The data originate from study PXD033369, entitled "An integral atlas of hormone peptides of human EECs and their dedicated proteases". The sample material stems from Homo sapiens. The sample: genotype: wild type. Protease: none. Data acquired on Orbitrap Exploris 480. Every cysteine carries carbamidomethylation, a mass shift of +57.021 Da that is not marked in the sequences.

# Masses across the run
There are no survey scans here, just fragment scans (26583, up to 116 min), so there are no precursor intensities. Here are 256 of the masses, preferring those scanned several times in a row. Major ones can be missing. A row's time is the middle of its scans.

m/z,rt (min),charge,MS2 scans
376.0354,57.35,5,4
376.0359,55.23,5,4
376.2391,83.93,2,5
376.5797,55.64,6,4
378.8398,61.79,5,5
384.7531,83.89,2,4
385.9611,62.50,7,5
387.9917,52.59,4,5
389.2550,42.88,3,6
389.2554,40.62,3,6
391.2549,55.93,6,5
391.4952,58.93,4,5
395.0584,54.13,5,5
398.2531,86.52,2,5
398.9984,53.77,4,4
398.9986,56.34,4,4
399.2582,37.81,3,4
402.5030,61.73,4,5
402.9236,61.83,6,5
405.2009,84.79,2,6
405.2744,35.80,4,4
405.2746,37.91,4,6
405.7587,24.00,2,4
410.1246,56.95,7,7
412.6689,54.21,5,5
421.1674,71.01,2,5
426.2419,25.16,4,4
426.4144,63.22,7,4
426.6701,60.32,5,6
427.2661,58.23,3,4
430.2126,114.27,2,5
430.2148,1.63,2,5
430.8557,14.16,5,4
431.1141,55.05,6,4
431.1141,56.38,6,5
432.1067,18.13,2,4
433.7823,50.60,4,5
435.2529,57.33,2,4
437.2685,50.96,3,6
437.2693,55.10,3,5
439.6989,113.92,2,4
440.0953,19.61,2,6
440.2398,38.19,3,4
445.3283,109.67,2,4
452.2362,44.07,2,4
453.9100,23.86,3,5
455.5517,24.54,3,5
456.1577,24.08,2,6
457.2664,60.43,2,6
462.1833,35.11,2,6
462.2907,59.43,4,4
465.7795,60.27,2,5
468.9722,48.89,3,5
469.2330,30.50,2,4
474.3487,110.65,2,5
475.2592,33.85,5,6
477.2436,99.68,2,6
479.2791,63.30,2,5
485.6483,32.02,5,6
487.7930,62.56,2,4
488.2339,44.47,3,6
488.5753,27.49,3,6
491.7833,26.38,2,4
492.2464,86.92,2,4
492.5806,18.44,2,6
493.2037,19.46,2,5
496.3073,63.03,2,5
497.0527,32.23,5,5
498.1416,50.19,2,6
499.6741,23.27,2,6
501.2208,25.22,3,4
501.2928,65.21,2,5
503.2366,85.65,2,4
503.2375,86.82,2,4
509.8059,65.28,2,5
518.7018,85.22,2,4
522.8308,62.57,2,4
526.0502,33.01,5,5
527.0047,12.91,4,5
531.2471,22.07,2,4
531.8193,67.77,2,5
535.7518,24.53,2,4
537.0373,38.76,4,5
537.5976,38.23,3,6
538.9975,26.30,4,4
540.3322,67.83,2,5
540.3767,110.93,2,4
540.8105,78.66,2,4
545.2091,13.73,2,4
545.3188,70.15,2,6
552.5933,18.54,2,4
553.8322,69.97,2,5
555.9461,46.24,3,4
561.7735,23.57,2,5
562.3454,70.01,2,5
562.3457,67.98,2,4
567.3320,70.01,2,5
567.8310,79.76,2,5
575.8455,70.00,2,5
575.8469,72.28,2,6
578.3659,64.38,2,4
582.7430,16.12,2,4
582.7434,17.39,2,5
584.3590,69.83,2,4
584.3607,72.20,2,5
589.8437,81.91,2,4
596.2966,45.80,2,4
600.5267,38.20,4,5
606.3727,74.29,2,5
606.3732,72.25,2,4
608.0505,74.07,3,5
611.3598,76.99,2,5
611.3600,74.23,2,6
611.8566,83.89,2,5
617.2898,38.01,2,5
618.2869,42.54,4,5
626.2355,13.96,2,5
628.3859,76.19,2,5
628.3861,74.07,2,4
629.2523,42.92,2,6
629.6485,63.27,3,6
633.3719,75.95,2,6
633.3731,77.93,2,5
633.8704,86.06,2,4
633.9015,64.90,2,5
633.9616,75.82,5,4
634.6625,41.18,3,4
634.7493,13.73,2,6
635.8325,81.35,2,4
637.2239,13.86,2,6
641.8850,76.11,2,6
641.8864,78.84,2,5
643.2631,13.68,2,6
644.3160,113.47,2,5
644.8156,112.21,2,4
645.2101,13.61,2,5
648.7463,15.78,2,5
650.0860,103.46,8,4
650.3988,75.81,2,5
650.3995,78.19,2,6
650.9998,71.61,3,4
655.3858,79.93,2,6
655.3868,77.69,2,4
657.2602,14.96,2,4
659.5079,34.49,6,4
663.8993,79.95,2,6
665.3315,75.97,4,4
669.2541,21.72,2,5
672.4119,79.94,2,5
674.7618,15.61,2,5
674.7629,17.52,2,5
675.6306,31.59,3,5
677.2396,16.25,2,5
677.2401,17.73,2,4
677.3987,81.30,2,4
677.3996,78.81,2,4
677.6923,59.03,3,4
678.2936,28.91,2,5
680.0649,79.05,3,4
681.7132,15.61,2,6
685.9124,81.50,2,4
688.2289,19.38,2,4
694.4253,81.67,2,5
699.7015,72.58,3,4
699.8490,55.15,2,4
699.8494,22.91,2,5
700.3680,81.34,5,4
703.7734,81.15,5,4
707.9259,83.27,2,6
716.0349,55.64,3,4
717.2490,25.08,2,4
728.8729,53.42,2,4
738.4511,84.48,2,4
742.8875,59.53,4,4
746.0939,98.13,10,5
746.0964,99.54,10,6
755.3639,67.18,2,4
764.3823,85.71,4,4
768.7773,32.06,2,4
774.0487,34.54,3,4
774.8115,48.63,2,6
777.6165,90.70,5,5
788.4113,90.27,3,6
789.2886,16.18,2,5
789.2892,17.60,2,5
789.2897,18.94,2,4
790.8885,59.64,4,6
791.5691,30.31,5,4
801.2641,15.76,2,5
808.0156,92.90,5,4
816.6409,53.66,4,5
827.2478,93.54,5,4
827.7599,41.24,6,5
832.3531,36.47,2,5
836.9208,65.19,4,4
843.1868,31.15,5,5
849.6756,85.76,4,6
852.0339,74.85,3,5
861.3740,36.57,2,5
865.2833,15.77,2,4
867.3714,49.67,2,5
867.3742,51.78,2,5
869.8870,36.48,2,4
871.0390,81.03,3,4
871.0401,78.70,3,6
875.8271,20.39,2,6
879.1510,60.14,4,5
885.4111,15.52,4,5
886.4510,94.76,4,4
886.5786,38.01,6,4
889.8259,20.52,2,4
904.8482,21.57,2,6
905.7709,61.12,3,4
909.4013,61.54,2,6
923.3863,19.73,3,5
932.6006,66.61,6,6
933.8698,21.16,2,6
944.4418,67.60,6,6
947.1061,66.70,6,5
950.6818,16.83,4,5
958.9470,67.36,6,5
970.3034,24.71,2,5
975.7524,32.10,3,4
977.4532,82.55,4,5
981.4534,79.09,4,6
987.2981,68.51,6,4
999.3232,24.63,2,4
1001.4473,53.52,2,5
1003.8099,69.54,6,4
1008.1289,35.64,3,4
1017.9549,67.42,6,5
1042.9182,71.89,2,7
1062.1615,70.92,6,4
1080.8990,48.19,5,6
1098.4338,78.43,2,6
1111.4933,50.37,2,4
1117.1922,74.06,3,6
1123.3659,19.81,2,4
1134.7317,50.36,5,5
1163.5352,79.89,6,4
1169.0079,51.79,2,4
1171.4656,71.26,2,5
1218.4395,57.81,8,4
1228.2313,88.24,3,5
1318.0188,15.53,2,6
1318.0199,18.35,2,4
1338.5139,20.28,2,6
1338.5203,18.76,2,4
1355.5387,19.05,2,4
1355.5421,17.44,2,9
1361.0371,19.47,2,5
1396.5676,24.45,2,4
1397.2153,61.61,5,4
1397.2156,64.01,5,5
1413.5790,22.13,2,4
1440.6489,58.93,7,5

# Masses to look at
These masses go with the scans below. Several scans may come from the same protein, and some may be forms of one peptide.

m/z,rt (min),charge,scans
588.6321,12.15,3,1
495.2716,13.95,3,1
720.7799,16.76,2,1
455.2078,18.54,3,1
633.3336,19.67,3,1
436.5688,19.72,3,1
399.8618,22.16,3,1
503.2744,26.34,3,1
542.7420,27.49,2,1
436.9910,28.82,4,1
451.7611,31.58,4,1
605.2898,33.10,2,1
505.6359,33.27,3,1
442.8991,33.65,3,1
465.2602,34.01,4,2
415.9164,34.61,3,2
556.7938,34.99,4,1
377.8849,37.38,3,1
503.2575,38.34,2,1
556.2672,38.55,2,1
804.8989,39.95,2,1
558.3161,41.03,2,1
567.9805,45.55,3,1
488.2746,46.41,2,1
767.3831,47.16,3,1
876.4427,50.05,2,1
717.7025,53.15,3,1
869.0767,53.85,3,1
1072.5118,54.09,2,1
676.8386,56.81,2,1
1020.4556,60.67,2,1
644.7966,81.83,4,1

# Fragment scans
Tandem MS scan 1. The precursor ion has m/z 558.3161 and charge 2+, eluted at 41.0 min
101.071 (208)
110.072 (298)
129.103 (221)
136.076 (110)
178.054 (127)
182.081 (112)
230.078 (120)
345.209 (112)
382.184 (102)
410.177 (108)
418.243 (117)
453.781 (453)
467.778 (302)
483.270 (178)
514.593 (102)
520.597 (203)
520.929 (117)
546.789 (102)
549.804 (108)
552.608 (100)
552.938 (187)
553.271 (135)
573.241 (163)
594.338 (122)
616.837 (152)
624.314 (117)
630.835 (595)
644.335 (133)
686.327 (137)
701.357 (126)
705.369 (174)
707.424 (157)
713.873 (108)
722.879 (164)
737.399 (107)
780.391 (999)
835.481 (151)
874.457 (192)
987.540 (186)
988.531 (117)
Peak labels: y1 +Y = 182.081, b5 = 594.338, b6 +I = 707.424, b7 +Q = 835.481, b7++ = 418.243, b8++ +V = 467.778, b6-H2O++ = 345.209, precursor-NH3++ = 549.804, imm Q = 101.071, imm Y = 136.076
Top candidate: [Gln->pyro-Glu]-QRTPKIQVY (0.98)
Protein: Beta-2-microglobulin (B2M, P61769)

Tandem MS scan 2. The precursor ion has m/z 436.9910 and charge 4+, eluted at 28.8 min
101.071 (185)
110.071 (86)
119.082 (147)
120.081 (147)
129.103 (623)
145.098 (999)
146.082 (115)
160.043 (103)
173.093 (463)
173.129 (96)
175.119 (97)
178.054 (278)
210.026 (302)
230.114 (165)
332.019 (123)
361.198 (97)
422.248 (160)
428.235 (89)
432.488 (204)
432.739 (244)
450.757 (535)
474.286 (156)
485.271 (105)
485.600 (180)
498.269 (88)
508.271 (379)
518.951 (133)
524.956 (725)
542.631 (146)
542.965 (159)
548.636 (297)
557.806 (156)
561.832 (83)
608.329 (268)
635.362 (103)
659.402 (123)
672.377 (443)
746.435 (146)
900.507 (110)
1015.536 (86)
Peak labels: y1 +R = 175.119, y2 +W = 361.198, y3 +L = 474.286, y5 +GK = 659.402, y6 +S = 746.435, y7++ +P = 422.248, y8 +G = 900.507, y8++ = 450.757, y9 +D = 1015.536, y9++ = 508.271, y10++ +V = 557.806, y11++ +T = 608.329, y12++ +K = 672.377, y14+++ +TQ = 524.956, y15+++ +A = 548.636, b2 +TA = 173.093, a2 = 145.098, precursor-H2O++++ = 432.488, precursor-NH3++++ = 432.739, int. TQ = 230.114, imm Q = 101.071
Top candidate: TATQKTVDGPSGKLWR (0.99)
Protein: Glyceraldehyde-3-phosphate dehydrogenase (GAPDH, P04406)

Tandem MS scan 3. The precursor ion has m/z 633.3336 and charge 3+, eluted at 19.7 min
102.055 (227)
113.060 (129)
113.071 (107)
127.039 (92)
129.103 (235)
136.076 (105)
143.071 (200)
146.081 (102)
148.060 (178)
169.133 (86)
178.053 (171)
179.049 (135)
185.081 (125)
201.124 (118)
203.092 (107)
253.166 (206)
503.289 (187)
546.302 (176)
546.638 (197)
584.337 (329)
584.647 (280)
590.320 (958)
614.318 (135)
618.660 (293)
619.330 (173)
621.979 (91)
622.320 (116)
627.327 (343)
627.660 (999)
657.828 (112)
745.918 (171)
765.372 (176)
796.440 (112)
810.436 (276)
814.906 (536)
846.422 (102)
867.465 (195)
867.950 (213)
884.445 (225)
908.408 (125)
Peak labels: y1 +E = 148.060, y11++ = 657.828, y13++ +TN = 765.372, y14++ +V = 814.906, y15-NH3++ = 884.445, b2-NH3 = 253.166, b9-NH3++ = 503.289, b13-NH3++ = 745.918, b14-NH3++ = 810.436, b15-NH3++ = 867.465, precursor-H2O+++ = 627.327, precursor-NH3+++ = 627.660, int. VT = 201.124, imm E = 102.055
Top candidate: IRVTNPNARLRSEENE (0.90)
Protein: Large ribosomal subunit protein eL32 (RPL32, P62910)

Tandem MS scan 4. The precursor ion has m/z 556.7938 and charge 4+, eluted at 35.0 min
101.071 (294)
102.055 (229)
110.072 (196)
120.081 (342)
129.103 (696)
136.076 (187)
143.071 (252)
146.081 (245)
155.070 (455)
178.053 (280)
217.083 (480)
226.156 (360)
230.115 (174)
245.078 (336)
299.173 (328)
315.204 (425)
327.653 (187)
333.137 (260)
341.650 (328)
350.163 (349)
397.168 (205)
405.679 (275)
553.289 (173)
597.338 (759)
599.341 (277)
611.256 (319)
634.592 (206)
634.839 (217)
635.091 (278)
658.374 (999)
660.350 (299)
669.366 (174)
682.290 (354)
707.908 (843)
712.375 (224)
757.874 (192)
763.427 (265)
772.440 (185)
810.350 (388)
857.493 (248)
Peak labels: y3 +PKA = 315.204, y6 +PNA = 597.338, y6++ = 299.173, y8 +FL = 857.493, y12++ = 658.374, y13++ +V = 707.908, b6 = 611.256, b7 +A = 682.290, b7++ = 341.650, b8 +Q = 810.350, b8++ = 405.679, b14++ = 757.874, b20+++ = 712.375, y11-NH3++ = 599.341, y14-NH3++ = 763.427, b7-NH3++ = 333.137, b8-NH3++ = 397.168, int. PK = 226.156, int. TQ = 230.115, imm Q = 101.071, imm H = 110.072, imm F = 120.081
Top candidate: SQHSGNAQVTQTKFLPNAPKA (0.90)
Protein: ATP-dependent RNA helicase DDX1 (DDX1, Q92499)

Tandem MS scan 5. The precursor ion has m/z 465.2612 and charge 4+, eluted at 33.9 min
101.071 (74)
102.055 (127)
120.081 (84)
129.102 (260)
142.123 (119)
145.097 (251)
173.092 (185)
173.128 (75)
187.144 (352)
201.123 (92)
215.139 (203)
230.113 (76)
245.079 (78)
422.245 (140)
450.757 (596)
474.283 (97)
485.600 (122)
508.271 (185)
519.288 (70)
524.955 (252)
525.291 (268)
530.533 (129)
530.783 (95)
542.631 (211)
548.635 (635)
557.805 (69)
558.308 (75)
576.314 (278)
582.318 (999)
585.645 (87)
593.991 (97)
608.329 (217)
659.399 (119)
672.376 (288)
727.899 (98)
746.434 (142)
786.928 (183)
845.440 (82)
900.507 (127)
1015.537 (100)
Against scan 2, the neutral mass is about 113.08 Da heavier. Shared peaks include scan 2's y6, y8, y8++, y10++, y11++, y12++, y14+++ and y15+++.
Peak labels: y3 +LWR = 474.283, y5 +GK = 659.399, y6 +S = 746.434, y8 +GP = 900.507, y8++ = 450.757, y10++ +VD = 557.805, y11++ +T = 608.329, y12++ +K = 672.376, y14++ +TQ = 786.928, y14+++ = 524.955, y15+++ +A = 548.635, y16+++ +T = 582.318, b2 +IT = 215.139, b10 = 1015.537, b10++ = 508.271, y13-NH3++ = 727.899, a2 = 187.144, int. TA-CO = 145.097, int. TA = 173.092, int. TV-CO = 173.128, int. TV = 201.123, int. TQ = 230.113, imm Q = 101.071, y14+++ isotope = 525.291, y10++ isotope = 558.308
Top candidate: ITATQKTVDGPSGKLWR (0.99)
Protein: Glyceraldehyde-3-phosphate dehydrogenase (GAPDH, P04406)

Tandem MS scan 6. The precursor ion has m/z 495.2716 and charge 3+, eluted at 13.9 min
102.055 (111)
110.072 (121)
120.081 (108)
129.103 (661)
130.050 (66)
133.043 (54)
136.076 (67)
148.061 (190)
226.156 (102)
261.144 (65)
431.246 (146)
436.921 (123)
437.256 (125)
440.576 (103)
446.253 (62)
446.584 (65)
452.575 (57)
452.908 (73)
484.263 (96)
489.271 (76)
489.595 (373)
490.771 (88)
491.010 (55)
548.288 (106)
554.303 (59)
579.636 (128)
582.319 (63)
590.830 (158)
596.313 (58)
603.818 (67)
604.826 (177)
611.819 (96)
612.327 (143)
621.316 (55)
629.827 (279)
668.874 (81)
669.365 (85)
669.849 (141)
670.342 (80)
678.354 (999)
Peak labels: y1 +E = 148.061, y2 +L = 261.144, y10++ = 629.827, y11++ +P = 678.354, y11+++ = 452.575, b2 +KP = 226.156, b10++ = 612.327, b11++ +L = 668.874, y1-H2O = 130.050, y10-NH3++ = 621.316, b10-NH3++ = 603.818, precursor-H2O+++ = 489.271, precursor-NH3+++ = 489.595, imm E = 102.055, imm C(cam) = 133.043, y11+++ isotope = 452.908
Top candidate: KPPKVQEKCQLE (0.90)
Protein: Alpha-actinin-1 (ACTN1, P12814) (or a close relative)

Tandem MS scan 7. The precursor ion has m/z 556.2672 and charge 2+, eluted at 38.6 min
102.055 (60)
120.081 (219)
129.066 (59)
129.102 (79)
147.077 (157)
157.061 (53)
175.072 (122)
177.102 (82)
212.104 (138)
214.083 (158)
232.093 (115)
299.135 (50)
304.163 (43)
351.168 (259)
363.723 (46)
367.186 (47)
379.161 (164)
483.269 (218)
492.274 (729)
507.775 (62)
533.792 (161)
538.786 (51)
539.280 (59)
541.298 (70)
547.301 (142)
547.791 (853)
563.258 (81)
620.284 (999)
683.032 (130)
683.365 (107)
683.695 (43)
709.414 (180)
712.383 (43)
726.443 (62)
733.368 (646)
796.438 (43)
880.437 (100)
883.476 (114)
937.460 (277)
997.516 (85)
Peak labels: y2 +RE = 304.163, y4 +CV = 563.258, y5 +G = 620.284, y6 +I = 733.368, y6++ = 367.186, y7 +F = 880.437, y8 +G = 937.460, b2 +SS = 175.072, b3 +G = 232.093, b4 +F = 379.161, b2-H2O = 157.061, b3-H2O = 214.083, a2 = 147.077, a4 = 351.168, imm E = 102.055, imm F = 120.081
Top candidate: SSGFIGCVRE (0.99)
Protein: Basement membrane-specific heparan sulfate proteoglycan core protein (HSPG2, P98160)

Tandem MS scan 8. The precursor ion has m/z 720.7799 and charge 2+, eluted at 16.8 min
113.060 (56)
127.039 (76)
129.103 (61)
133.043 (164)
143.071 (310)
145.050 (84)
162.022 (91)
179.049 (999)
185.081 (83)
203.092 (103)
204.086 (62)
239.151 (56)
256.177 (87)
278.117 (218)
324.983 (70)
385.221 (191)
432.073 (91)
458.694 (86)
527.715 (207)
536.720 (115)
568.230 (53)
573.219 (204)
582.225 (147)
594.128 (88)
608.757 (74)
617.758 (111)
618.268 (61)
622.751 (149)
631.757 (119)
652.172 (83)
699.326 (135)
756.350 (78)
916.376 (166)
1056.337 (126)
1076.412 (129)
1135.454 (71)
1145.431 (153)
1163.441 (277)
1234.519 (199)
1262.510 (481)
Peak labels: y1 +C = 179.049, y2 +V = 278.117, y9 = 1056.337, b2 +VR = 256.177, b3 +E = 385.221, b6 +PGC = 699.326, b7 +G = 756.350, b8 +C = 916.376, b8++ = 458.694, b9 +C = 1076.412, b10 +S = 1163.441, b10++ = 582.225, b11 +V = 1262.510, b11++ = 631.757, b2-NH3 = 239.151, b10-H2O = 1145.431, b10-H2O++ = 573.219, b11-H2O++ = 622.751, a10 = 1135.454, a11 = 1234.519, imm C(cam) = 133.043
Top candidate: VREPGCGCCSVC (0.99)
Protein: Insulin-like growth factor-binding protein 2 (IGFBP2, P18065)

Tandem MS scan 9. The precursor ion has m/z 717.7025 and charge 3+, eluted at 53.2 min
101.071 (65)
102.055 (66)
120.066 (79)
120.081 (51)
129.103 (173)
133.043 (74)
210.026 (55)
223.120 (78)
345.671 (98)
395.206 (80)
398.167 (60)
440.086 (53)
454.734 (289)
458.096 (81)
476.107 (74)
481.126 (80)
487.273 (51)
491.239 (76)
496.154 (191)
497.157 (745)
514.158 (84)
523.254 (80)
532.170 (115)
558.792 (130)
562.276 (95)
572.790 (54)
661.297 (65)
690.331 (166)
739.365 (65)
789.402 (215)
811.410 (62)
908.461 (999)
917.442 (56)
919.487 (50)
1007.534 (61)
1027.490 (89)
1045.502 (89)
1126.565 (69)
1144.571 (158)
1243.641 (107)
Peak labels: y1 +T = 120.066, y8 = 811.410, y9 +P = 908.461, y9++ = 454.734, y10 +V = 1007.534, b9 = 1045.502, b9++ = 523.254, b10 +V = 1144.571, b10++ = 572.790, b11 +V = 1243.641, b4-H2O = 398.167, b7-H2O = 739.365, b9-H2O = 1027.490, b10-H2O = 1126.565, a1 = 102.055, int. KCVV = 487.273, int. PGQAH = 491.239, int. PGQAHA = 562.276, imm Q = 101.071, imm C(cam) = 133.043
Top candidate: EGQTLDLKCVVPGQAHAQVT (0.90)
Protein: Basement membrane-specific heparan sulfate proteoglycan core protein (HSPG2, P98160)

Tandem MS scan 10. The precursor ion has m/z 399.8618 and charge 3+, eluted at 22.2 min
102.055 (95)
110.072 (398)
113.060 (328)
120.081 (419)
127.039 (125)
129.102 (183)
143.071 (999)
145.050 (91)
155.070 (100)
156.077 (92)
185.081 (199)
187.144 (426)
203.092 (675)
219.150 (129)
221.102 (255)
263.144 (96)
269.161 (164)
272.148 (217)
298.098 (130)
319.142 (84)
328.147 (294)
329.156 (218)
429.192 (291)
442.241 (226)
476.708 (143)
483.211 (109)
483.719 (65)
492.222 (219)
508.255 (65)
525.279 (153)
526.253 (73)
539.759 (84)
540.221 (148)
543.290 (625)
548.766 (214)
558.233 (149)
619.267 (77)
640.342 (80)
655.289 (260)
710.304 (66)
Peak labels: y2 +HL = 269.161, y3 +C = 429.192, y4 +E = 558.233, y5 +P = 655.289, y5++ = 328.147, y8++ +RGD = 492.222, y9++ +I = 548.766, b5 = 543.290, b5++ = 272.148, b6 +P = 640.342, y4-H2O = 540.221, y5-H2O++ = 319.142, y9-H2O++ = 539.759, b5-H2O = 525.279, b5-H2O++ = 263.144, a2 = 187.144, int. CH = 298.098, int. RGD = 329.156, int. IRGD = 442.241, imm E = 102.055, imm H = 110.072
Top candidate: TIRGDPECHL (0.99)
Protein: Insulin-like growth factor-binding protein 2 (IGFBP2, P18065)

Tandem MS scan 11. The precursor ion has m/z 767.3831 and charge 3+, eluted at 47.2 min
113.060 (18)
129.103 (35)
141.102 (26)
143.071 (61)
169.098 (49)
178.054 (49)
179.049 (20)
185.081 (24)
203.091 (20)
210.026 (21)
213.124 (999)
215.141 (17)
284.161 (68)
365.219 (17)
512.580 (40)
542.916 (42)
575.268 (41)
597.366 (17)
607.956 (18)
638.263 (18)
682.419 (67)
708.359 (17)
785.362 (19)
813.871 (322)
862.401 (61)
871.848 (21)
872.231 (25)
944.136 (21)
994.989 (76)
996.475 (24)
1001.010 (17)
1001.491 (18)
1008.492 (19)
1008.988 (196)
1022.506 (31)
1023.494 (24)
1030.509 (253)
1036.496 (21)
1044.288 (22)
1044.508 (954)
Peak labels: y2 +PP = 213.124, y3 +A = 284.161, b13++ = 785.362, b14++ +G = 813.871, b15++ +P = 862.401, b18++ +PPV = 1008.988, b19++ +A = 1044.508, y4-H2O = 365.219, int. AP-CO = 141.102, int. AP = 169.098
Top candidate: RCPPCTPERLAACGPPPVAPP (0.90)
Protein: Insulin-like growth factor-binding protein 2 (IGFBP2, P18065)

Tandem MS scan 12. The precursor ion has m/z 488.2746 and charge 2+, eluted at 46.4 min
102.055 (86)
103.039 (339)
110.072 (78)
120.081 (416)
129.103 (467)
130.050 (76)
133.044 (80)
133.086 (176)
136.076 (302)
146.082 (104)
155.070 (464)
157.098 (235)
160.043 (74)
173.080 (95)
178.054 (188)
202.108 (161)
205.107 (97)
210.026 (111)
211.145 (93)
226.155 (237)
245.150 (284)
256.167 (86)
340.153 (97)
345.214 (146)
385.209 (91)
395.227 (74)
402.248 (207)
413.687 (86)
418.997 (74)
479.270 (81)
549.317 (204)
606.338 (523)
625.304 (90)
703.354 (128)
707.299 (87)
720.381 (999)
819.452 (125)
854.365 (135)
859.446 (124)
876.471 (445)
Peak labels: y4 = 402.248, y5 +F = 549.317, y6 +G = 606.338, y7 +N = 720.381, y8 +V = 819.452, y9 +G = 876.471, b2 +VG = 157.098, b3 +V = 256.167, y7-NH3 = 703.354, y9-NH3 = 859.446, b8-H2O++ = 385.209, a2 = 129.103, precursor-H2O++ = 479.270, imm F = 120.081
Top candidate: VGVNGFGRIG (0.99)
Protein: Glyceraldehyde-3-phosphate dehydrogenase (GAPDH, P04406)

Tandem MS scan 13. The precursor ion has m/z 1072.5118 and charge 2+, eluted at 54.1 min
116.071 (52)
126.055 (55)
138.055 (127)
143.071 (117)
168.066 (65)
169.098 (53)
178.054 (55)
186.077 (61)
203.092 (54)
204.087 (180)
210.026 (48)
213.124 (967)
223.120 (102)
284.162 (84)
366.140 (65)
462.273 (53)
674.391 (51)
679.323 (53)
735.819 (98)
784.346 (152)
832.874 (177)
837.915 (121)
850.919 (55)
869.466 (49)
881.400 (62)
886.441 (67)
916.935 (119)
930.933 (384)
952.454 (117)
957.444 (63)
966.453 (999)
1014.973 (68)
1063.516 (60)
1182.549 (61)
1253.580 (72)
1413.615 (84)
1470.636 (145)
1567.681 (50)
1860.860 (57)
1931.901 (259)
Compared with scan 11, the neutral mass is about 156.12 Da lighter. Recurring here: that scan's y2 and y3. Shifted by that mass, divided by the ion's charge: scan 11's b14++ to 735.819 (b13++ here), b15++ to 784.346 (b14++ here), b18++ to 930.933 (b17++ here), b19++ to 966.453 (b18++ here).
Peak labels: y1 +P = 116.071, y2 +P = 213.124, y3 +A = 284.162, y7 = 674.391, b10 = 1182.549, b11 +A = 1253.580, b12 +C = 1413.615, b13 +G = 1470.636, b13++ = 735.819, b14 +P = 1567.681, b14++ = 784.346, b15++ +P = 832.874, b16++ +P = 881.400, b17 +V = 1860.860, b17++ = 930.933, b18 +A = 1931.901, b18++ = 966.453, b19++ +P = 1014.973, y17-H2O++ = 886.441, b18-H2O++ = 957.444, int. AP = 169.098, int. PPPVA = 462.273
Top candidate: CPPCTPERLAACGPPPVAPP (0.99)
Protein: Insulin-like growth factor-binding protein 2 (IGFBP2, P18065)

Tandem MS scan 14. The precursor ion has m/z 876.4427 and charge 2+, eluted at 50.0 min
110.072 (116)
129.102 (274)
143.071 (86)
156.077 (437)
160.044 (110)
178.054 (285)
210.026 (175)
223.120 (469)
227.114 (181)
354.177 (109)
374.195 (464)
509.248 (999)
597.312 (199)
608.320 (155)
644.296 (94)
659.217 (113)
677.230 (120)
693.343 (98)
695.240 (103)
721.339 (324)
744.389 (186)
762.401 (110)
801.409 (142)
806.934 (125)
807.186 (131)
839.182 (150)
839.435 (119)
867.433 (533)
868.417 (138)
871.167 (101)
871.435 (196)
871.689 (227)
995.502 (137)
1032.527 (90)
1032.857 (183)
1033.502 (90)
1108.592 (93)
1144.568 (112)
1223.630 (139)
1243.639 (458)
Against scan 9, the neutral mass is about 399.21 Da lighter. The peaks in common include that scan's b10 and b11. Shifted by that mass: that scan's y9 to 509.248 (y5 here), y10 to 608.320 (y6 here).
Peak labels: y1 +H = 156.077, y2 +A = 227.114, y5 +PGQ = 509.248, y6 +V = 608.320, y9 +KCV = 995.502, y10 +L = 1108.592, y11 +D = 1223.630, b6 = 644.296, b10 = 1144.568, b11 +V = 1243.639, precursor-H2O++ = 867.433, int. PGQA = 354.177, imm H = 110.072
Top candidate: EGQTLDLKCVVPGQAH (0.90)
Protein: Basement membrane-specific heparan sulfate proteoglycan core protein (HSPG2, P98160)

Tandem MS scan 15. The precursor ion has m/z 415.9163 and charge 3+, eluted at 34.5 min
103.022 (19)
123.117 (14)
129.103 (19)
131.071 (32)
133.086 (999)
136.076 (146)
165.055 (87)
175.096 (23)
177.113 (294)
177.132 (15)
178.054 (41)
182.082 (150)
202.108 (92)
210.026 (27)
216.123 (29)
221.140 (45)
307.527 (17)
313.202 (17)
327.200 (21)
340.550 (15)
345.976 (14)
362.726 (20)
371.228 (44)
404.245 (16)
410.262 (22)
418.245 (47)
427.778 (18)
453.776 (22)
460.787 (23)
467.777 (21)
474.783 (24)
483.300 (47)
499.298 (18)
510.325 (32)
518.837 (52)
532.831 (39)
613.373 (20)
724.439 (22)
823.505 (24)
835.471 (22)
Relative to scan 1, this peptide measures about 130.11 Da heavier. The peaks in common include scan 1's y1. Shifted by that mass, divided by the ion's charge: that scan's b5 to 724.439 (b6 here), b7++ to 483.300 (b8++ here), b8++ to 532.831 (b9++ here).
Peak labels: y1 +Y = 182.082, b4 = 499.298, b6 +PK = 724.439, b6++ = 362.726, b8++ +IQ = 483.300, b9++ +V = 532.831, b7-H2O++ = 410.262, b8-NH3++ = 474.783, imm Y = 136.076
Top candidate: IQRTPKIQVY (0.90)
Protein: Beta-2-microglobulin (B2M, P61769)

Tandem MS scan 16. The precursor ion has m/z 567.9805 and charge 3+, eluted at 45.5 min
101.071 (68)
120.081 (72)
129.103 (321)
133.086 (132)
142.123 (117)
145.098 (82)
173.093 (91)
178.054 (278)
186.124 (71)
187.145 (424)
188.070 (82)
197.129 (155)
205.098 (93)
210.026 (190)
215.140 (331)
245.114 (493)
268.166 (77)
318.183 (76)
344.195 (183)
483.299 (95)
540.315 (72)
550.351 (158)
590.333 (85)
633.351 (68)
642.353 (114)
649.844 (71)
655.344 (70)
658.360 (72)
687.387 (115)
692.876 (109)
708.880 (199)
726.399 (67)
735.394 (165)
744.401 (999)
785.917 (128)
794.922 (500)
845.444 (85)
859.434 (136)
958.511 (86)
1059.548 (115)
Compared with scan 5, the neutral mass is about 156.10 Da lighter. The peaks in common include scan 5's b2. Moved by the same mass, divided by the ion's charge: scan 5's y3 to 318.183 (y2 here), y6 to 590.333 (y5 here), y8 to 744.401 (y7 here), y14++ to 708.880 (y13++ here).
Peak labels: y1 +W = 205.098, y2 +L = 318.183, y5 +SGK = 590.333, y6 +P = 687.387, y6++ = 344.195, y7 +G = 744.401, y8 +D = 859.434, y10 +TV = 1059.548, y12++ +QK = 658.360, y13++ +T = 708.880, y15++ +TA = 794.922, b2 +IT = 215.140, b9 = 958.511, b14++ = 692.876, y7-H2O = 726.399, y12-NH3++ = 649.844, y14-H2O++ = 735.394, y15-H2O++ = 785.917, b2-H2O = 197.129, b3-H2O = 268.166, a2 = 187.145, int. TA-CO = 145.098, int. TA = 173.093, int. GK = 186.124, imm Q = 101.071
Top candidate: ITATQKTVDGPSGKLW (0.99)
Protein: Glyceraldehyde-3-phosphate dehydrogenase (GAPDH, P04406)

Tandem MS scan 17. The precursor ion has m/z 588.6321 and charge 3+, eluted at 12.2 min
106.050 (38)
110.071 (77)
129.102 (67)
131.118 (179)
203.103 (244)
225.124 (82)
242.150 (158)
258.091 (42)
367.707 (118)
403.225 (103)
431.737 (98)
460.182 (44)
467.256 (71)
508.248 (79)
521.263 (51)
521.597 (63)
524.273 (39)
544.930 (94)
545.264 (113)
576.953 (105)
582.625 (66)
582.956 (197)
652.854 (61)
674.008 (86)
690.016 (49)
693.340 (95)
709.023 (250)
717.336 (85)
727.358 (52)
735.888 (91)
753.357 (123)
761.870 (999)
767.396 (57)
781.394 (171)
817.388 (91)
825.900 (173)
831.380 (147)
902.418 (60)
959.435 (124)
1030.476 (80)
Peak labels: y1 +S = 106.050, y2 +P = 203.103, y4 +PC = 460.182, y6 +TR = 717.336, y7 +N = 831.380, y8 +A = 902.418, y9 +G = 959.435, y10 +A = 1030.476, y13++ +RAQ = 693.340, y14++ +H = 761.870, y14+++ = 508.248, y15++ +Q = 825.900, b2 +LQ = 242.150, b6++ = 367.707, b7++ +A = 403.225, b8++ +G = 431.737, b9++ +A = 467.256, b10++ +N = 524.273, b12++ +TR = 652.854, b14++ +PC = 781.394, y14-NH3++ = 753.357, y15-NH3++ = 817.388, b2-NH3 = 225.124, precursor-H2O+++ = 582.625, precursor-NH3+++ = 582.956, int. PC = 258.091, imm H = 110.071
Top candidate: LQHRAQAGANTRPCPS (0.99)
Protein: Basement membrane-specific heparan sulfate proteoglycan core protein (HSPG2, P98160)

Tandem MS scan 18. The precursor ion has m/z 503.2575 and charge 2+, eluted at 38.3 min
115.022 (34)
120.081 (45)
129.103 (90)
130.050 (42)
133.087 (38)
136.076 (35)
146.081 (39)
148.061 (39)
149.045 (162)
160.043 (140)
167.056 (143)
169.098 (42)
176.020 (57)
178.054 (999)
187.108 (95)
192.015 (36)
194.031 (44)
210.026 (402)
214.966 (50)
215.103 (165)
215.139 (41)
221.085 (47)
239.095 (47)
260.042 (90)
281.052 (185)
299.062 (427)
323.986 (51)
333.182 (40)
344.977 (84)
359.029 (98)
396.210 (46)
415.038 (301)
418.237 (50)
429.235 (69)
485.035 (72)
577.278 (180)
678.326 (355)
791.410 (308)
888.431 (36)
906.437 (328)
Peak labels: y1 +E = 148.061, y4 +CRL = 577.278, y5 +T = 678.326, y6 +L = 791.410, y6++ = 396.210, y7 +D = 906.437, b2 +VD = 215.103, b4 +LT = 429.235, y1-H2O = 130.050, y7-H2O = 888.431, a2 = 187.108
Top candidate: VDLTCRLE (0.99)
Protein: Glyceraldehyde-3-phosphate dehydrogenase (GAPDH, P04406)

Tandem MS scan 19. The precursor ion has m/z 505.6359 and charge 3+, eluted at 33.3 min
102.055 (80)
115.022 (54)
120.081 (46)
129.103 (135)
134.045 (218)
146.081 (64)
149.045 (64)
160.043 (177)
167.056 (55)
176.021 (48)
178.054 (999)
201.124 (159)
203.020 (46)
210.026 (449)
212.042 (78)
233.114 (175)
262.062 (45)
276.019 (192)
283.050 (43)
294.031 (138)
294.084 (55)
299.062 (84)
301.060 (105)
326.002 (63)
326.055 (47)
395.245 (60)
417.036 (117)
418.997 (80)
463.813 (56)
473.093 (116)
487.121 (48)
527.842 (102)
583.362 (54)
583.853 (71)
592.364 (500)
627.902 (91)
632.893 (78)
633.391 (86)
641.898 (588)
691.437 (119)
Peak labels: y1 +D = 134.045, y2 +V = 233.114, b8++ = 463.813, b9++ +Q = 527.842, b10++ +E = 592.364, b11++ +V = 641.898, b12++ +V = 691.437, b10-H2O++ = 583.362, b10-NH3++ = 583.853, b11-H2O++ = 632.893, b11-NH3++ = 633.391, imm E = 102.055
Top candidate: TRKIKTVVQEVVD (0.90)
Protein: Keratin, type I cytoskeletal 20 (KRT20, P35900) (or a close relative)

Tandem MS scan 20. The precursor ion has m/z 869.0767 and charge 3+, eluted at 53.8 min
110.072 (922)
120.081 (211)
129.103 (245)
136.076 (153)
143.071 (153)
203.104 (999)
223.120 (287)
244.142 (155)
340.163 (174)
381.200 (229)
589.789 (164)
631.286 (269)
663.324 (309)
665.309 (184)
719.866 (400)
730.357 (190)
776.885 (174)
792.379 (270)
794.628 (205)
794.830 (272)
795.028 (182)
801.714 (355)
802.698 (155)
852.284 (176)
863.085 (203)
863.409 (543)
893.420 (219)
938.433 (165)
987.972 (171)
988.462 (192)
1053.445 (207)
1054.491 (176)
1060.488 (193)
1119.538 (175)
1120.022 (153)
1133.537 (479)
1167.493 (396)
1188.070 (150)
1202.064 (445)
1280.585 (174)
Peak labels: y2 +PS = 203.104, y3 +H = 340.163, y6 +SGF = 631.286, y7 +V = 730.357, y8 +Y = 893.420, y9 +C = 1053.445, y10 +N = 1167.493, y11 +L = 1280.585, b2 +SR = 244.142, b3 +H = 381.200, b7 = 792.379, b11++ = 589.789, b12++ +F = 663.324, b13++ +L = 719.866, b14++ +N = 776.885, b16++ +CY = 938.433, b17++ +V = 987.972, b20++ +SGF = 1133.537, b21++ +H = 1202.064, imm H = 110.072, imm F = 120.081, imm Y = 136.076
Top candidate: SRHPAENGKSNFLNCYVSGFHPS (0.99)
Protein: Beta-2-microglobulin (B2M, P61769)

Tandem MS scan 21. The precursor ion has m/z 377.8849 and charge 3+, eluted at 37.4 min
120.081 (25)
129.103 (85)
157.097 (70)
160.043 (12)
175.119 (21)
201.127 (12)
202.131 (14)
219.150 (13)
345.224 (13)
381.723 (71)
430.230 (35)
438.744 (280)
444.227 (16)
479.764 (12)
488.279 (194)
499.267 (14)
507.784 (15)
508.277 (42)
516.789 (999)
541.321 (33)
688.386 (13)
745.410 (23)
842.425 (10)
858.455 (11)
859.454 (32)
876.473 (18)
Peak labels: y1 +R = 175.119, y3 +IG = 345.224, y7++ = 381.723, y8 +N = 876.473, y8++ = 438.744, y9++ +V = 488.279, y10++ +G = 516.789, b2 +VG = 157.097, y5-NH3 = 541.321, y6-NH3 = 688.386, y7-NH3 = 745.410, y8-NH3 = 859.454, y8-NH3++ = 430.230, y9-NH3++ = 479.764, y10-NH3++ = 508.277, a2 = 129.103, imm F = 120.081
Top candidate: VGVNGFGRIGR (0.99)
Protein: Glyceraldehyde-3-phosphate dehydrogenase (GAPDH, P04406)

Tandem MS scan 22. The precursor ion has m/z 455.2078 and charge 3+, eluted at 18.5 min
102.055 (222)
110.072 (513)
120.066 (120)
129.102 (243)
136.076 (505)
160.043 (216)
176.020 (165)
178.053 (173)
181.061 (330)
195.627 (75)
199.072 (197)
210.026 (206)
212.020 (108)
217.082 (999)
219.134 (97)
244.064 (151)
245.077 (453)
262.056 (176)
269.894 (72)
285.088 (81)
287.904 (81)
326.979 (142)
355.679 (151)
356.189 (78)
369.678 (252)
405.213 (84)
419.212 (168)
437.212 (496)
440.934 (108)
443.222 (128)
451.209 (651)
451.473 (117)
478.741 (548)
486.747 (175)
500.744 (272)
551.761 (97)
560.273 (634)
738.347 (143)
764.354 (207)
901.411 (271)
Peak labels: y1 +T = 120.066, y2 +V = 219.134, y7++ = 443.222, y8++ +A = 478.741, y9++ +Y = 560.273, b2 +DE = 245.077, y1-H2O = 102.055, y9-NH3++ = 551.761, a2 = 217.082, imm H = 110.072, imm Y = 136.076
Top candidate: DEYACRVNHVT (0.99)
Protein: Beta-2-microglobulin (B2M, P61769)

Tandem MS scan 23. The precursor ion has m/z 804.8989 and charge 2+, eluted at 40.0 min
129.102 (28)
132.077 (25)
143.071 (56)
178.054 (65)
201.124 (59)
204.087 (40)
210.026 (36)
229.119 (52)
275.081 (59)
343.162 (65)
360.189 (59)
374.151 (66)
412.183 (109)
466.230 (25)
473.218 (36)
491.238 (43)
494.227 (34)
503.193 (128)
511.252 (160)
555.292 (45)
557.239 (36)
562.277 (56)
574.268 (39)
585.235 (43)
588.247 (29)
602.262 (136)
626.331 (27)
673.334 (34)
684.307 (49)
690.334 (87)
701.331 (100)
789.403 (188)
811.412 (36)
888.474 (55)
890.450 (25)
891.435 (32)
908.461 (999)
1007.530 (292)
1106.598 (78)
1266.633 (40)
Peak labels: y5 = 555.292, y6 +A = 626.331, y8 +GQ = 811.412, y9 +P = 908.461, y10 +V = 1007.530, y11 +V = 1106.598, y12 +C = 1266.633, b2 +DL = 229.119, b3 +N = 343.162, b4 +C = 503.193, b5 +V = 602.262, b6 +V = 701.331, y9-H2O = 890.450, y9-NH3 = 891.435, b5-NH3 = 585.235, b6-NH3 = 684.307, a2 = 201.124, a5 = 574.268, a6 = 673.334, int. NC = 275.081, int. NCV = 374.151, int. NCVV = 473.218, int. PGQAH = 491.238, int. PGQAHA = 562.277
Top candidate: DLNCVVPGQAHAQVT (0.99)
Protein: Basement membrane-specific heparan sulfate proteoglycan core protein (HSPG2, P98160)

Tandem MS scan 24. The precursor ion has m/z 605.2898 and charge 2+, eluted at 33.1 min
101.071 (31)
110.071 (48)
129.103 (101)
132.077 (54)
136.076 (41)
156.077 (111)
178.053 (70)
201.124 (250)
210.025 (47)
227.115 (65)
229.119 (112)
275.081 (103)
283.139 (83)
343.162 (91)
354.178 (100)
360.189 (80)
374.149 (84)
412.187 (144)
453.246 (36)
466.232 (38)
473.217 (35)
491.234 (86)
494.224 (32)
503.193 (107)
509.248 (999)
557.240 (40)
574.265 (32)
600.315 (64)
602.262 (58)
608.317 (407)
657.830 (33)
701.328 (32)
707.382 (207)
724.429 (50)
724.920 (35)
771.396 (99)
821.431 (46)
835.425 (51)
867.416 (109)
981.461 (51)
Compared with scan 23, this peptide measures about 399.22 Da lighter. The peaks in common include that scan's b2, b3, b4, b5 and b6. Moved by the same mass: that scan's y5 to 156.077 (y1 here), y6 to 227.115 (y2 here), y9 to 509.248 (y5 here), y10 to 608.317 (y6 here), y11 to 707.382 (y7 here).
Peak labels: y1 +H = 156.077, y2 +A = 227.115, y5 +PGQ = 509.248, y6 +V = 608.317, y7 +V = 707.382, y8 +C = 867.416, y9 +N = 981.461, y9++ = 491.234, b2 +DL = 229.119, b3 +N = 343.162, b4 +C = 503.193, b5 +V = 602.262, b6 +V = 701.328, a2 = 201.124, a5 = 574.265, int. NC = 275.081, int. PGQ = 283.139, int. PGQA = 354.178, int. NCV = 374.149, int. NCVV = 473.217, imm Q = 101.071, imm H = 110.071
Top candidate: DLNCVVPGQAH (0.99)
Protein: Basement membrane-specific heparan sulfate proteoglycan core protein (HSPG2, P98160)

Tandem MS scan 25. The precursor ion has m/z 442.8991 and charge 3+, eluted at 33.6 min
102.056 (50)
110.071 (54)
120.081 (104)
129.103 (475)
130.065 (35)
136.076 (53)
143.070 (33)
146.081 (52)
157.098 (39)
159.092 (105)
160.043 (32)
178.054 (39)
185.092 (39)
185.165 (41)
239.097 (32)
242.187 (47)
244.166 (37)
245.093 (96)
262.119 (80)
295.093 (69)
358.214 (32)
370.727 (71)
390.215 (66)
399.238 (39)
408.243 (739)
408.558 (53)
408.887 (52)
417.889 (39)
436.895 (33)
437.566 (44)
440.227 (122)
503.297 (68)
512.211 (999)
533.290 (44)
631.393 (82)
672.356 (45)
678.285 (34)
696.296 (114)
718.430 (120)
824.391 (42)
Peak labels: y2 +WG = 262.119, y3 +K = 390.215, y4 +I = 503.297, y5 +K = 631.393, y6 +S = 718.430, y7++ +P = 408.243, b4 = 512.211, b6 +PS = 696.296, b7 +K = 824.391, b9++ +IK = 533.290, y7-H2O++ = 399.238, b6-H2O = 678.285, precursor-H2O+++ = 436.895, int. PS-CO = 157.098, int. PS = 185.092, int. KI = 242.187, imm E = 102.056, imm W = 159.092
Top candidate: [Gln->pyro-Glu]-QERDPSKIKWG (0.99)
Protein: Glyceraldehyde-3-phosphate dehydrogenase (GAPDH, P04406)

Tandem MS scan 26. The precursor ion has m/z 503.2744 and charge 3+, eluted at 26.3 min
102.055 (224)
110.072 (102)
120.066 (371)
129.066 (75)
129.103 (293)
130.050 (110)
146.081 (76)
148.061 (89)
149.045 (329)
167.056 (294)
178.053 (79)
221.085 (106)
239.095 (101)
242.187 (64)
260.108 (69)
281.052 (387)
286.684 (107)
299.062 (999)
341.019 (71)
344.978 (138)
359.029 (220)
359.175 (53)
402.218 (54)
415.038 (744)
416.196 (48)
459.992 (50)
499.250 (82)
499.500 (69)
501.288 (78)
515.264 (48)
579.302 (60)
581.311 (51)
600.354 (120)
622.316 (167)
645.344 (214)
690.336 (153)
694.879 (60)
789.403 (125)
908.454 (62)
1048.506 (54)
Against scan 9, the neutral mass is about 643.28 Da lighter. Recurring here: that scan's y1 and y9. Moved by the same mass: that scan's b9 to 402.218 (b3 here), b10 to 501.288 (b4 here), b11 to 600.354 (b5 here).
Peak labels: y1 +T = 120.066, y9 = 908.454, b2 +LK = 242.187, b3 +C = 402.218, b4 +V = 501.288, b5 +V = 600.354, b11++ = 581.311, b12++ +Q = 645.344, b13++ +V = 694.879, y1-H2O = 102.055, int. CVV = 359.175, imm H = 110.072
Top candidate: LKCVVPGQAHAQVT (0.99)
Protein: Basement membrane-specific heparan sulfate proteoglycan core protein (HSPG2, P98160)

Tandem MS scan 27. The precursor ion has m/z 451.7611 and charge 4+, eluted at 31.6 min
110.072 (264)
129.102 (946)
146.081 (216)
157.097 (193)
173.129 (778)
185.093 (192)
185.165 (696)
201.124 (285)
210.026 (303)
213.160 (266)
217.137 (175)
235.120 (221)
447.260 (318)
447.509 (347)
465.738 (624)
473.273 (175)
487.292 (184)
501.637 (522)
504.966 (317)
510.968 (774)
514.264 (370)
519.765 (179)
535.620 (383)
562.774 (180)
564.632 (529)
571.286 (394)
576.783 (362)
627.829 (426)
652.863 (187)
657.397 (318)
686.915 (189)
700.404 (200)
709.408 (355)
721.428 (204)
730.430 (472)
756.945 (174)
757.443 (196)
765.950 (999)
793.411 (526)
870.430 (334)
Peak labels: y8 = 757.443, b14++ = 686.915, b15++ +S = 730.430, b15+++ = 487.292, b16++ +A = 765.950, b16+++ = 510.968, b15-H2O++ = 721.428, b16-H2O++ = 756.945, precursor-H2O++++ = 447.260, precursor-NH3++++ = 447.509, imm H = 110.072
Top candidate: AGAHLQGGAKRVIISAPSA (0.60)
Protein: Glyceraldehyde-3-phosphate dehydrogenase (GAPDH, P04406), if the peptide is right

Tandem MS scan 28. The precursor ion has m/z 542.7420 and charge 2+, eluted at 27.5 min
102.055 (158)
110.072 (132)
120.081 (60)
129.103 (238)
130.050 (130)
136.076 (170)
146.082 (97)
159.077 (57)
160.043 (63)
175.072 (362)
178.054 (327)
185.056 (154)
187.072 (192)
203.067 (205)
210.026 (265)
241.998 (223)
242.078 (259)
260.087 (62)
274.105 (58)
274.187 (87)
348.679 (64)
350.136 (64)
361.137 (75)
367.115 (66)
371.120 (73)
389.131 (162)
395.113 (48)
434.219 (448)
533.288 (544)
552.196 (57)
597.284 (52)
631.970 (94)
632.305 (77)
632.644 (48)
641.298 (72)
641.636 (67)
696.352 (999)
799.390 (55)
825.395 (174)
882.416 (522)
Peak labels: y2 +RV = 274.187, y3 +C = 434.219, y4 +V = 533.288, y5 +Y = 696.352, y5++ = 348.679, y6 +E = 825.395, y7 +G = 882.416, b2 +DS = 203.067, b3 +G = 260.087, b4 +E = 389.131, b5 +Y = 552.196, b2-H2O = 185.056, b3-H2O = 242.078, b4-H2O = 371.120, a2 = 175.072, a4 = 361.137, int. GE-CO = 159.077, int. GE = 187.072, int. SGE = 274.105, int. GEY = 350.136, imm E = 102.055, imm Y = 136.076
Top candidate: DSGEYVCRV (0.99)
Protein: Basement membrane-specific heparan sulfate proteoglycan core protein (HSPG2, P98160)

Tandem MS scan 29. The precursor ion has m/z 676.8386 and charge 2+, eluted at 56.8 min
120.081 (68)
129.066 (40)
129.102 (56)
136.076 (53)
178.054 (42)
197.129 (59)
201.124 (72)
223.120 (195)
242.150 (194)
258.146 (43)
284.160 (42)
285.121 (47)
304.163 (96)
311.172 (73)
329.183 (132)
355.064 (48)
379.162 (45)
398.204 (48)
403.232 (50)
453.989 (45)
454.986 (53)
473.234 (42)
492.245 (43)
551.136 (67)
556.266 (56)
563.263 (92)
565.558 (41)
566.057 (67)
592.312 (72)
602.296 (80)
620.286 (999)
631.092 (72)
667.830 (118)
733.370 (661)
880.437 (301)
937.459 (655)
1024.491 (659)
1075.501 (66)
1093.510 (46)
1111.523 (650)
Relative to scan 7, the neutral mass is about 241.14 Da heavier. Recurring here: scan 7's y2, y4, y5, y6, y7 and y8. Shifted by that mass: that scan's b3 to 473.234 (b6 here).
Peak labels: y2 +RE = 304.163, y3 +V = 403.232, y4 +C = 563.263, y5 +G = 620.286, y6 +I = 733.370, y7 +F = 880.437, y8 +G = 937.459, y9 +S = 1024.491, y10 +S = 1111.523, y10++ = 556.266, b2 +AG = 129.066, b3 +L = 242.150, b4 +S = 329.183, b6 +SG = 473.234, y10-H2O = 1093.510, b4-H2O = 311.172, b5-H2O = 398.204, b7-H2O = 602.296, precursor-H2O++ = 667.830, int. LS = 201.124, int. GLS = 258.146, int. SSGF = 379.162, imm F = 120.081
Top candidate: AGLSSGFIGCVRE (0.99)
Protein: Basement membrane-specific heparan sulfate proteoglycan core protein (HSPG2, P98160)

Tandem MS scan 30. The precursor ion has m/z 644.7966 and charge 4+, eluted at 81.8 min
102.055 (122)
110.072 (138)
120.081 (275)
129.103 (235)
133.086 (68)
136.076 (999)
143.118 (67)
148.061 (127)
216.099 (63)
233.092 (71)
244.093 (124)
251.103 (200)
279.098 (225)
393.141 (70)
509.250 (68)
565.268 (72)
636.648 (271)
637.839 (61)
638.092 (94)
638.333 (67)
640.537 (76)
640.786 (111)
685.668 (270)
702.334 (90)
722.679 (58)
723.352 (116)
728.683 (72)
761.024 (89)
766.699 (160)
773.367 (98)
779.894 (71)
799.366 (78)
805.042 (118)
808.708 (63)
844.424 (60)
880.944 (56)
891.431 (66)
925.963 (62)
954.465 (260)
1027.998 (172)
Peak labels: y1 +E = 148.061, y5 = 565.268, y6 +H = 702.334, y7 +A = 773.367, y9++ +LM = 509.250, y15++ = 844.424, y16++ +Y = 925.963, y17++ +G = 954.465, y17+++ = 636.648, y18++ +F = 1027.998, y18+++ = 685.668, y19+++ +E = 728.683, y20+++ +N = 766.699, y21+++ +D = 805.042, b2 +YD = 279.098, b3 +N = 393.141, a2 = 251.103, precursor-NH3++++ = 640.537, int. NE-CO = 216.099, int. NE = 244.093, imm E = 102.055, imm H = 110.072, imm F = 120.081, imm Y = 136.076, precursor-NH3++++ isotope = 640.786
Top candidate: YDNEFGYSNRVVDLMAHMASKE (0.99)
Protein: Glyceraldehyde-3-phosphate dehydrogenase (GAPDH, P04406)

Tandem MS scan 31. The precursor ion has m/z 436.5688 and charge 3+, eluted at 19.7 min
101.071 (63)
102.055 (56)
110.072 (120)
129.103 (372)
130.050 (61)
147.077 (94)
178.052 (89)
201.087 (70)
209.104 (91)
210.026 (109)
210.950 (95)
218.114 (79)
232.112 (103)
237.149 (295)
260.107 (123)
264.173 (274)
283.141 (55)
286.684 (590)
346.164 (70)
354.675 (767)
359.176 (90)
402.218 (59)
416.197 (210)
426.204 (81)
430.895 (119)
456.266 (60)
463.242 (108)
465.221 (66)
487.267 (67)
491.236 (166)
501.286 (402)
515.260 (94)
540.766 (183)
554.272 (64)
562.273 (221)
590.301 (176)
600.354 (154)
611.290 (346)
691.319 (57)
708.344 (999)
Against scan 26, the neutral mass is about 200.12 Da lighter. The peaks in common include scan 26's b3, b4 and b5. Moved by the same mass: that scan's y9 to 708.344 (y7 here).
Peak labels: y1 +Q = 147.077, y2 +A = 218.114, y5 +QAH = 554.272, y6 +G = 611.290, y7 +P = 708.344, y7++ = 354.675, b3 +LKC = 402.218, b4 +V = 501.286, b5 +V = 600.354, y1-NH3 = 130.050, y2-NH3 = 201.087, y7-NH3 = 691.319, y7-NH3++ = 346.164, precursor-NH3+++ = 430.895, int. AH = 209.104, int. CV-CO = 232.112, int. CV = 260.107, int. PGQ = 283.141, int. CVV = 359.176, int. KCVV = 487.267, int. PGQAH = 491.236, int. PGQAHA = 562.273, imm Q = 101.071, imm H = 110.072
Top candidate: LKCVVPGQAHAQ (0.98)
Protein: Basement membrane-specific heparan sulfate proteoglycan core protein (HSPG2, P98160)

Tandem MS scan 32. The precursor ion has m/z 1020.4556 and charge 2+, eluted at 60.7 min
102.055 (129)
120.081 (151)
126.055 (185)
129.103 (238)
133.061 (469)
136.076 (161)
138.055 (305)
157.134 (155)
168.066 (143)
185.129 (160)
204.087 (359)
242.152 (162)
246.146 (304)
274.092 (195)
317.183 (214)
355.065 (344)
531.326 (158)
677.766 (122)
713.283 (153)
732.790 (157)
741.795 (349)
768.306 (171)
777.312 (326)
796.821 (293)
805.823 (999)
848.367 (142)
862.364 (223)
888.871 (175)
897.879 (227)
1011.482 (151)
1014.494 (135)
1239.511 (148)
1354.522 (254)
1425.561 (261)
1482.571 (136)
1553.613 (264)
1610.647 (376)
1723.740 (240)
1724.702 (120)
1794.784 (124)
Peak labels: y1 +N = 133.061, y2 +L = 246.146, y3 +A = 317.183, b11 = 1239.511, b12 +D = 1354.522, b12++ = 677.766, b13 +A = 1425.561, b13++ = 713.283, b14 +G = 1482.571, b14++ = 741.795, b15 +A = 1553.613, b15++ = 777.312, b16 +G = 1610.647, b16++ = 805.823, b17 +I = 1723.740, b17++ = 862.364, b18 +A = 1794.784, b18++ = 897.879, b14-H2O++ = 732.790, b15-H2O++ = 768.306, b16-H2O++ = 796.821, b18-H2O++ = 888.871, int. IA-CO = 157.134, int. IA = 185.129, int. AGI = 242.152, imm F = 120.081
Top candidate: DFNSDTHSSTFDAGAGIALN (0.90)
Protein: Glyceraldehyde-3-phosphate dehydrogenase (GAPDH, P04406)

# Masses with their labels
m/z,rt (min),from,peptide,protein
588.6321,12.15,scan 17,LQHRAQAGANTRPCPS,HSPG2
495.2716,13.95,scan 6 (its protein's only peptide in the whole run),KPPKVQEKCQLE,ACTN1 (or a close relative) (rests on one peptide)
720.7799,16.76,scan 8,VREPGCGCCSVC,IGFBP2
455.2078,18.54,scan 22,DEYACRVNHVT,B2M
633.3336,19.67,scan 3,IRVTNPNARLRSEENE,RPL32
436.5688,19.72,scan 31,LKCVVPGQAHAQ,HSPG2
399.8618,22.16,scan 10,TIRGDPECHL,IGFBP2
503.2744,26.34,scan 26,LKCVVPGQAHAQVT,HSPG2
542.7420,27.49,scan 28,DSGEYVCRV,HSPG2
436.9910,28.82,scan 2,TATQKTVDGPSGKLWR,GAPDH
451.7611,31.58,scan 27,AGAHLQGGAKRVIISAPSA (uncertain),"GAPDH, if the peptide is right"
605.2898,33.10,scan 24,DLNCVVPGQAH,HSPG2
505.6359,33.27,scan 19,TRKIKTVVQEVVD,KRT20 (or a close relative)
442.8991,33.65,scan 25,[Gln->pyro-Glu]-QERDPSKIKWG,GAPDH
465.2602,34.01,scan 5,ITATQKTVDGPSGKLWR,GAPDH
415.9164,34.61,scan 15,IQRTPKIQVY,B2M
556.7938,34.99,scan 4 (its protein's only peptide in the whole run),SQHSGNAQVTQTKFLPNAPKA,DDX1 (rests on one peptide)
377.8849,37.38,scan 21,VGVNGFGRIGR,GAPDH
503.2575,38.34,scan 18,VDLTCRLE,GAPDH
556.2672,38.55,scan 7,SSGFIGCVRE,HSPG2
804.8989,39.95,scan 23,DLNCVVPGQAHAQVT,HSPG2
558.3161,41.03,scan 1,[Gln->pyro-Glu]-QRTPKIQVY,B2M
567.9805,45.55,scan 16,ITATQKTVDGPSGKLW,GAPDH
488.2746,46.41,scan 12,VGVNGFGRIG,GAPDH
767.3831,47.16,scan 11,RCPPCTPERLAACGPPPVAPP,IGFBP2
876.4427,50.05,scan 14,EGQTLDLKCVVPGQAH,HSPG2
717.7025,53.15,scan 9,EGQTLDLKCVVPGQAHAQVT,HSPG2
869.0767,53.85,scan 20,SRHPAENGKSNFLNCYVSGFHPS,B2M
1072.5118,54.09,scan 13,CPPCTPERLAACGPPPVAPP,IGFBP2
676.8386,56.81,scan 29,AGLSSGFIGCVRE,HSPG2
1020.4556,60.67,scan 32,DFNSDTHSSTFDAGAGIALN,GAPDH
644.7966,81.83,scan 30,YDNEFGYSNRVVDLMAHMASKE,GAPDH

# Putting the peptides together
- Scans 1, 15, 20 and 22: 4 peptides of Beta-2-microglobulin (B2M, P61769). These scans cover residues 21-53 and 96-106 of its 119 residues.
- Scans 2, 5, 12, 16, 18, 21, 25, 30 and 32: 9 peptides of Glyceraldehyde-3-phosphate dehydrogenase (GAPDH, P04406). These scans cover residues 6-16, 78-88, 181-197, 243-250, 285-304 and 314-335 of its 335 residues. Scan 27 may belong here too.
- Scans 7, 9, 14, 17, 23, 24, 26, 28, 29 and 31: 10 peptides of Basement membrane-specific heparan sulfate proteoglycan core protein (HSPG2, P98160). These scans cover residues 2111-2119, 2170-2184, 2840-2859, 3810-3822 and 4376-4391 of its 4391 residues.
- Scans 8, 10, 11 and 13: 4 peptides of Insulin-like growth factor-binding protein 2 (IGFBP2, P18065). These scans cover residues 41-61, 79-90 and 299-308 of its 325 residues.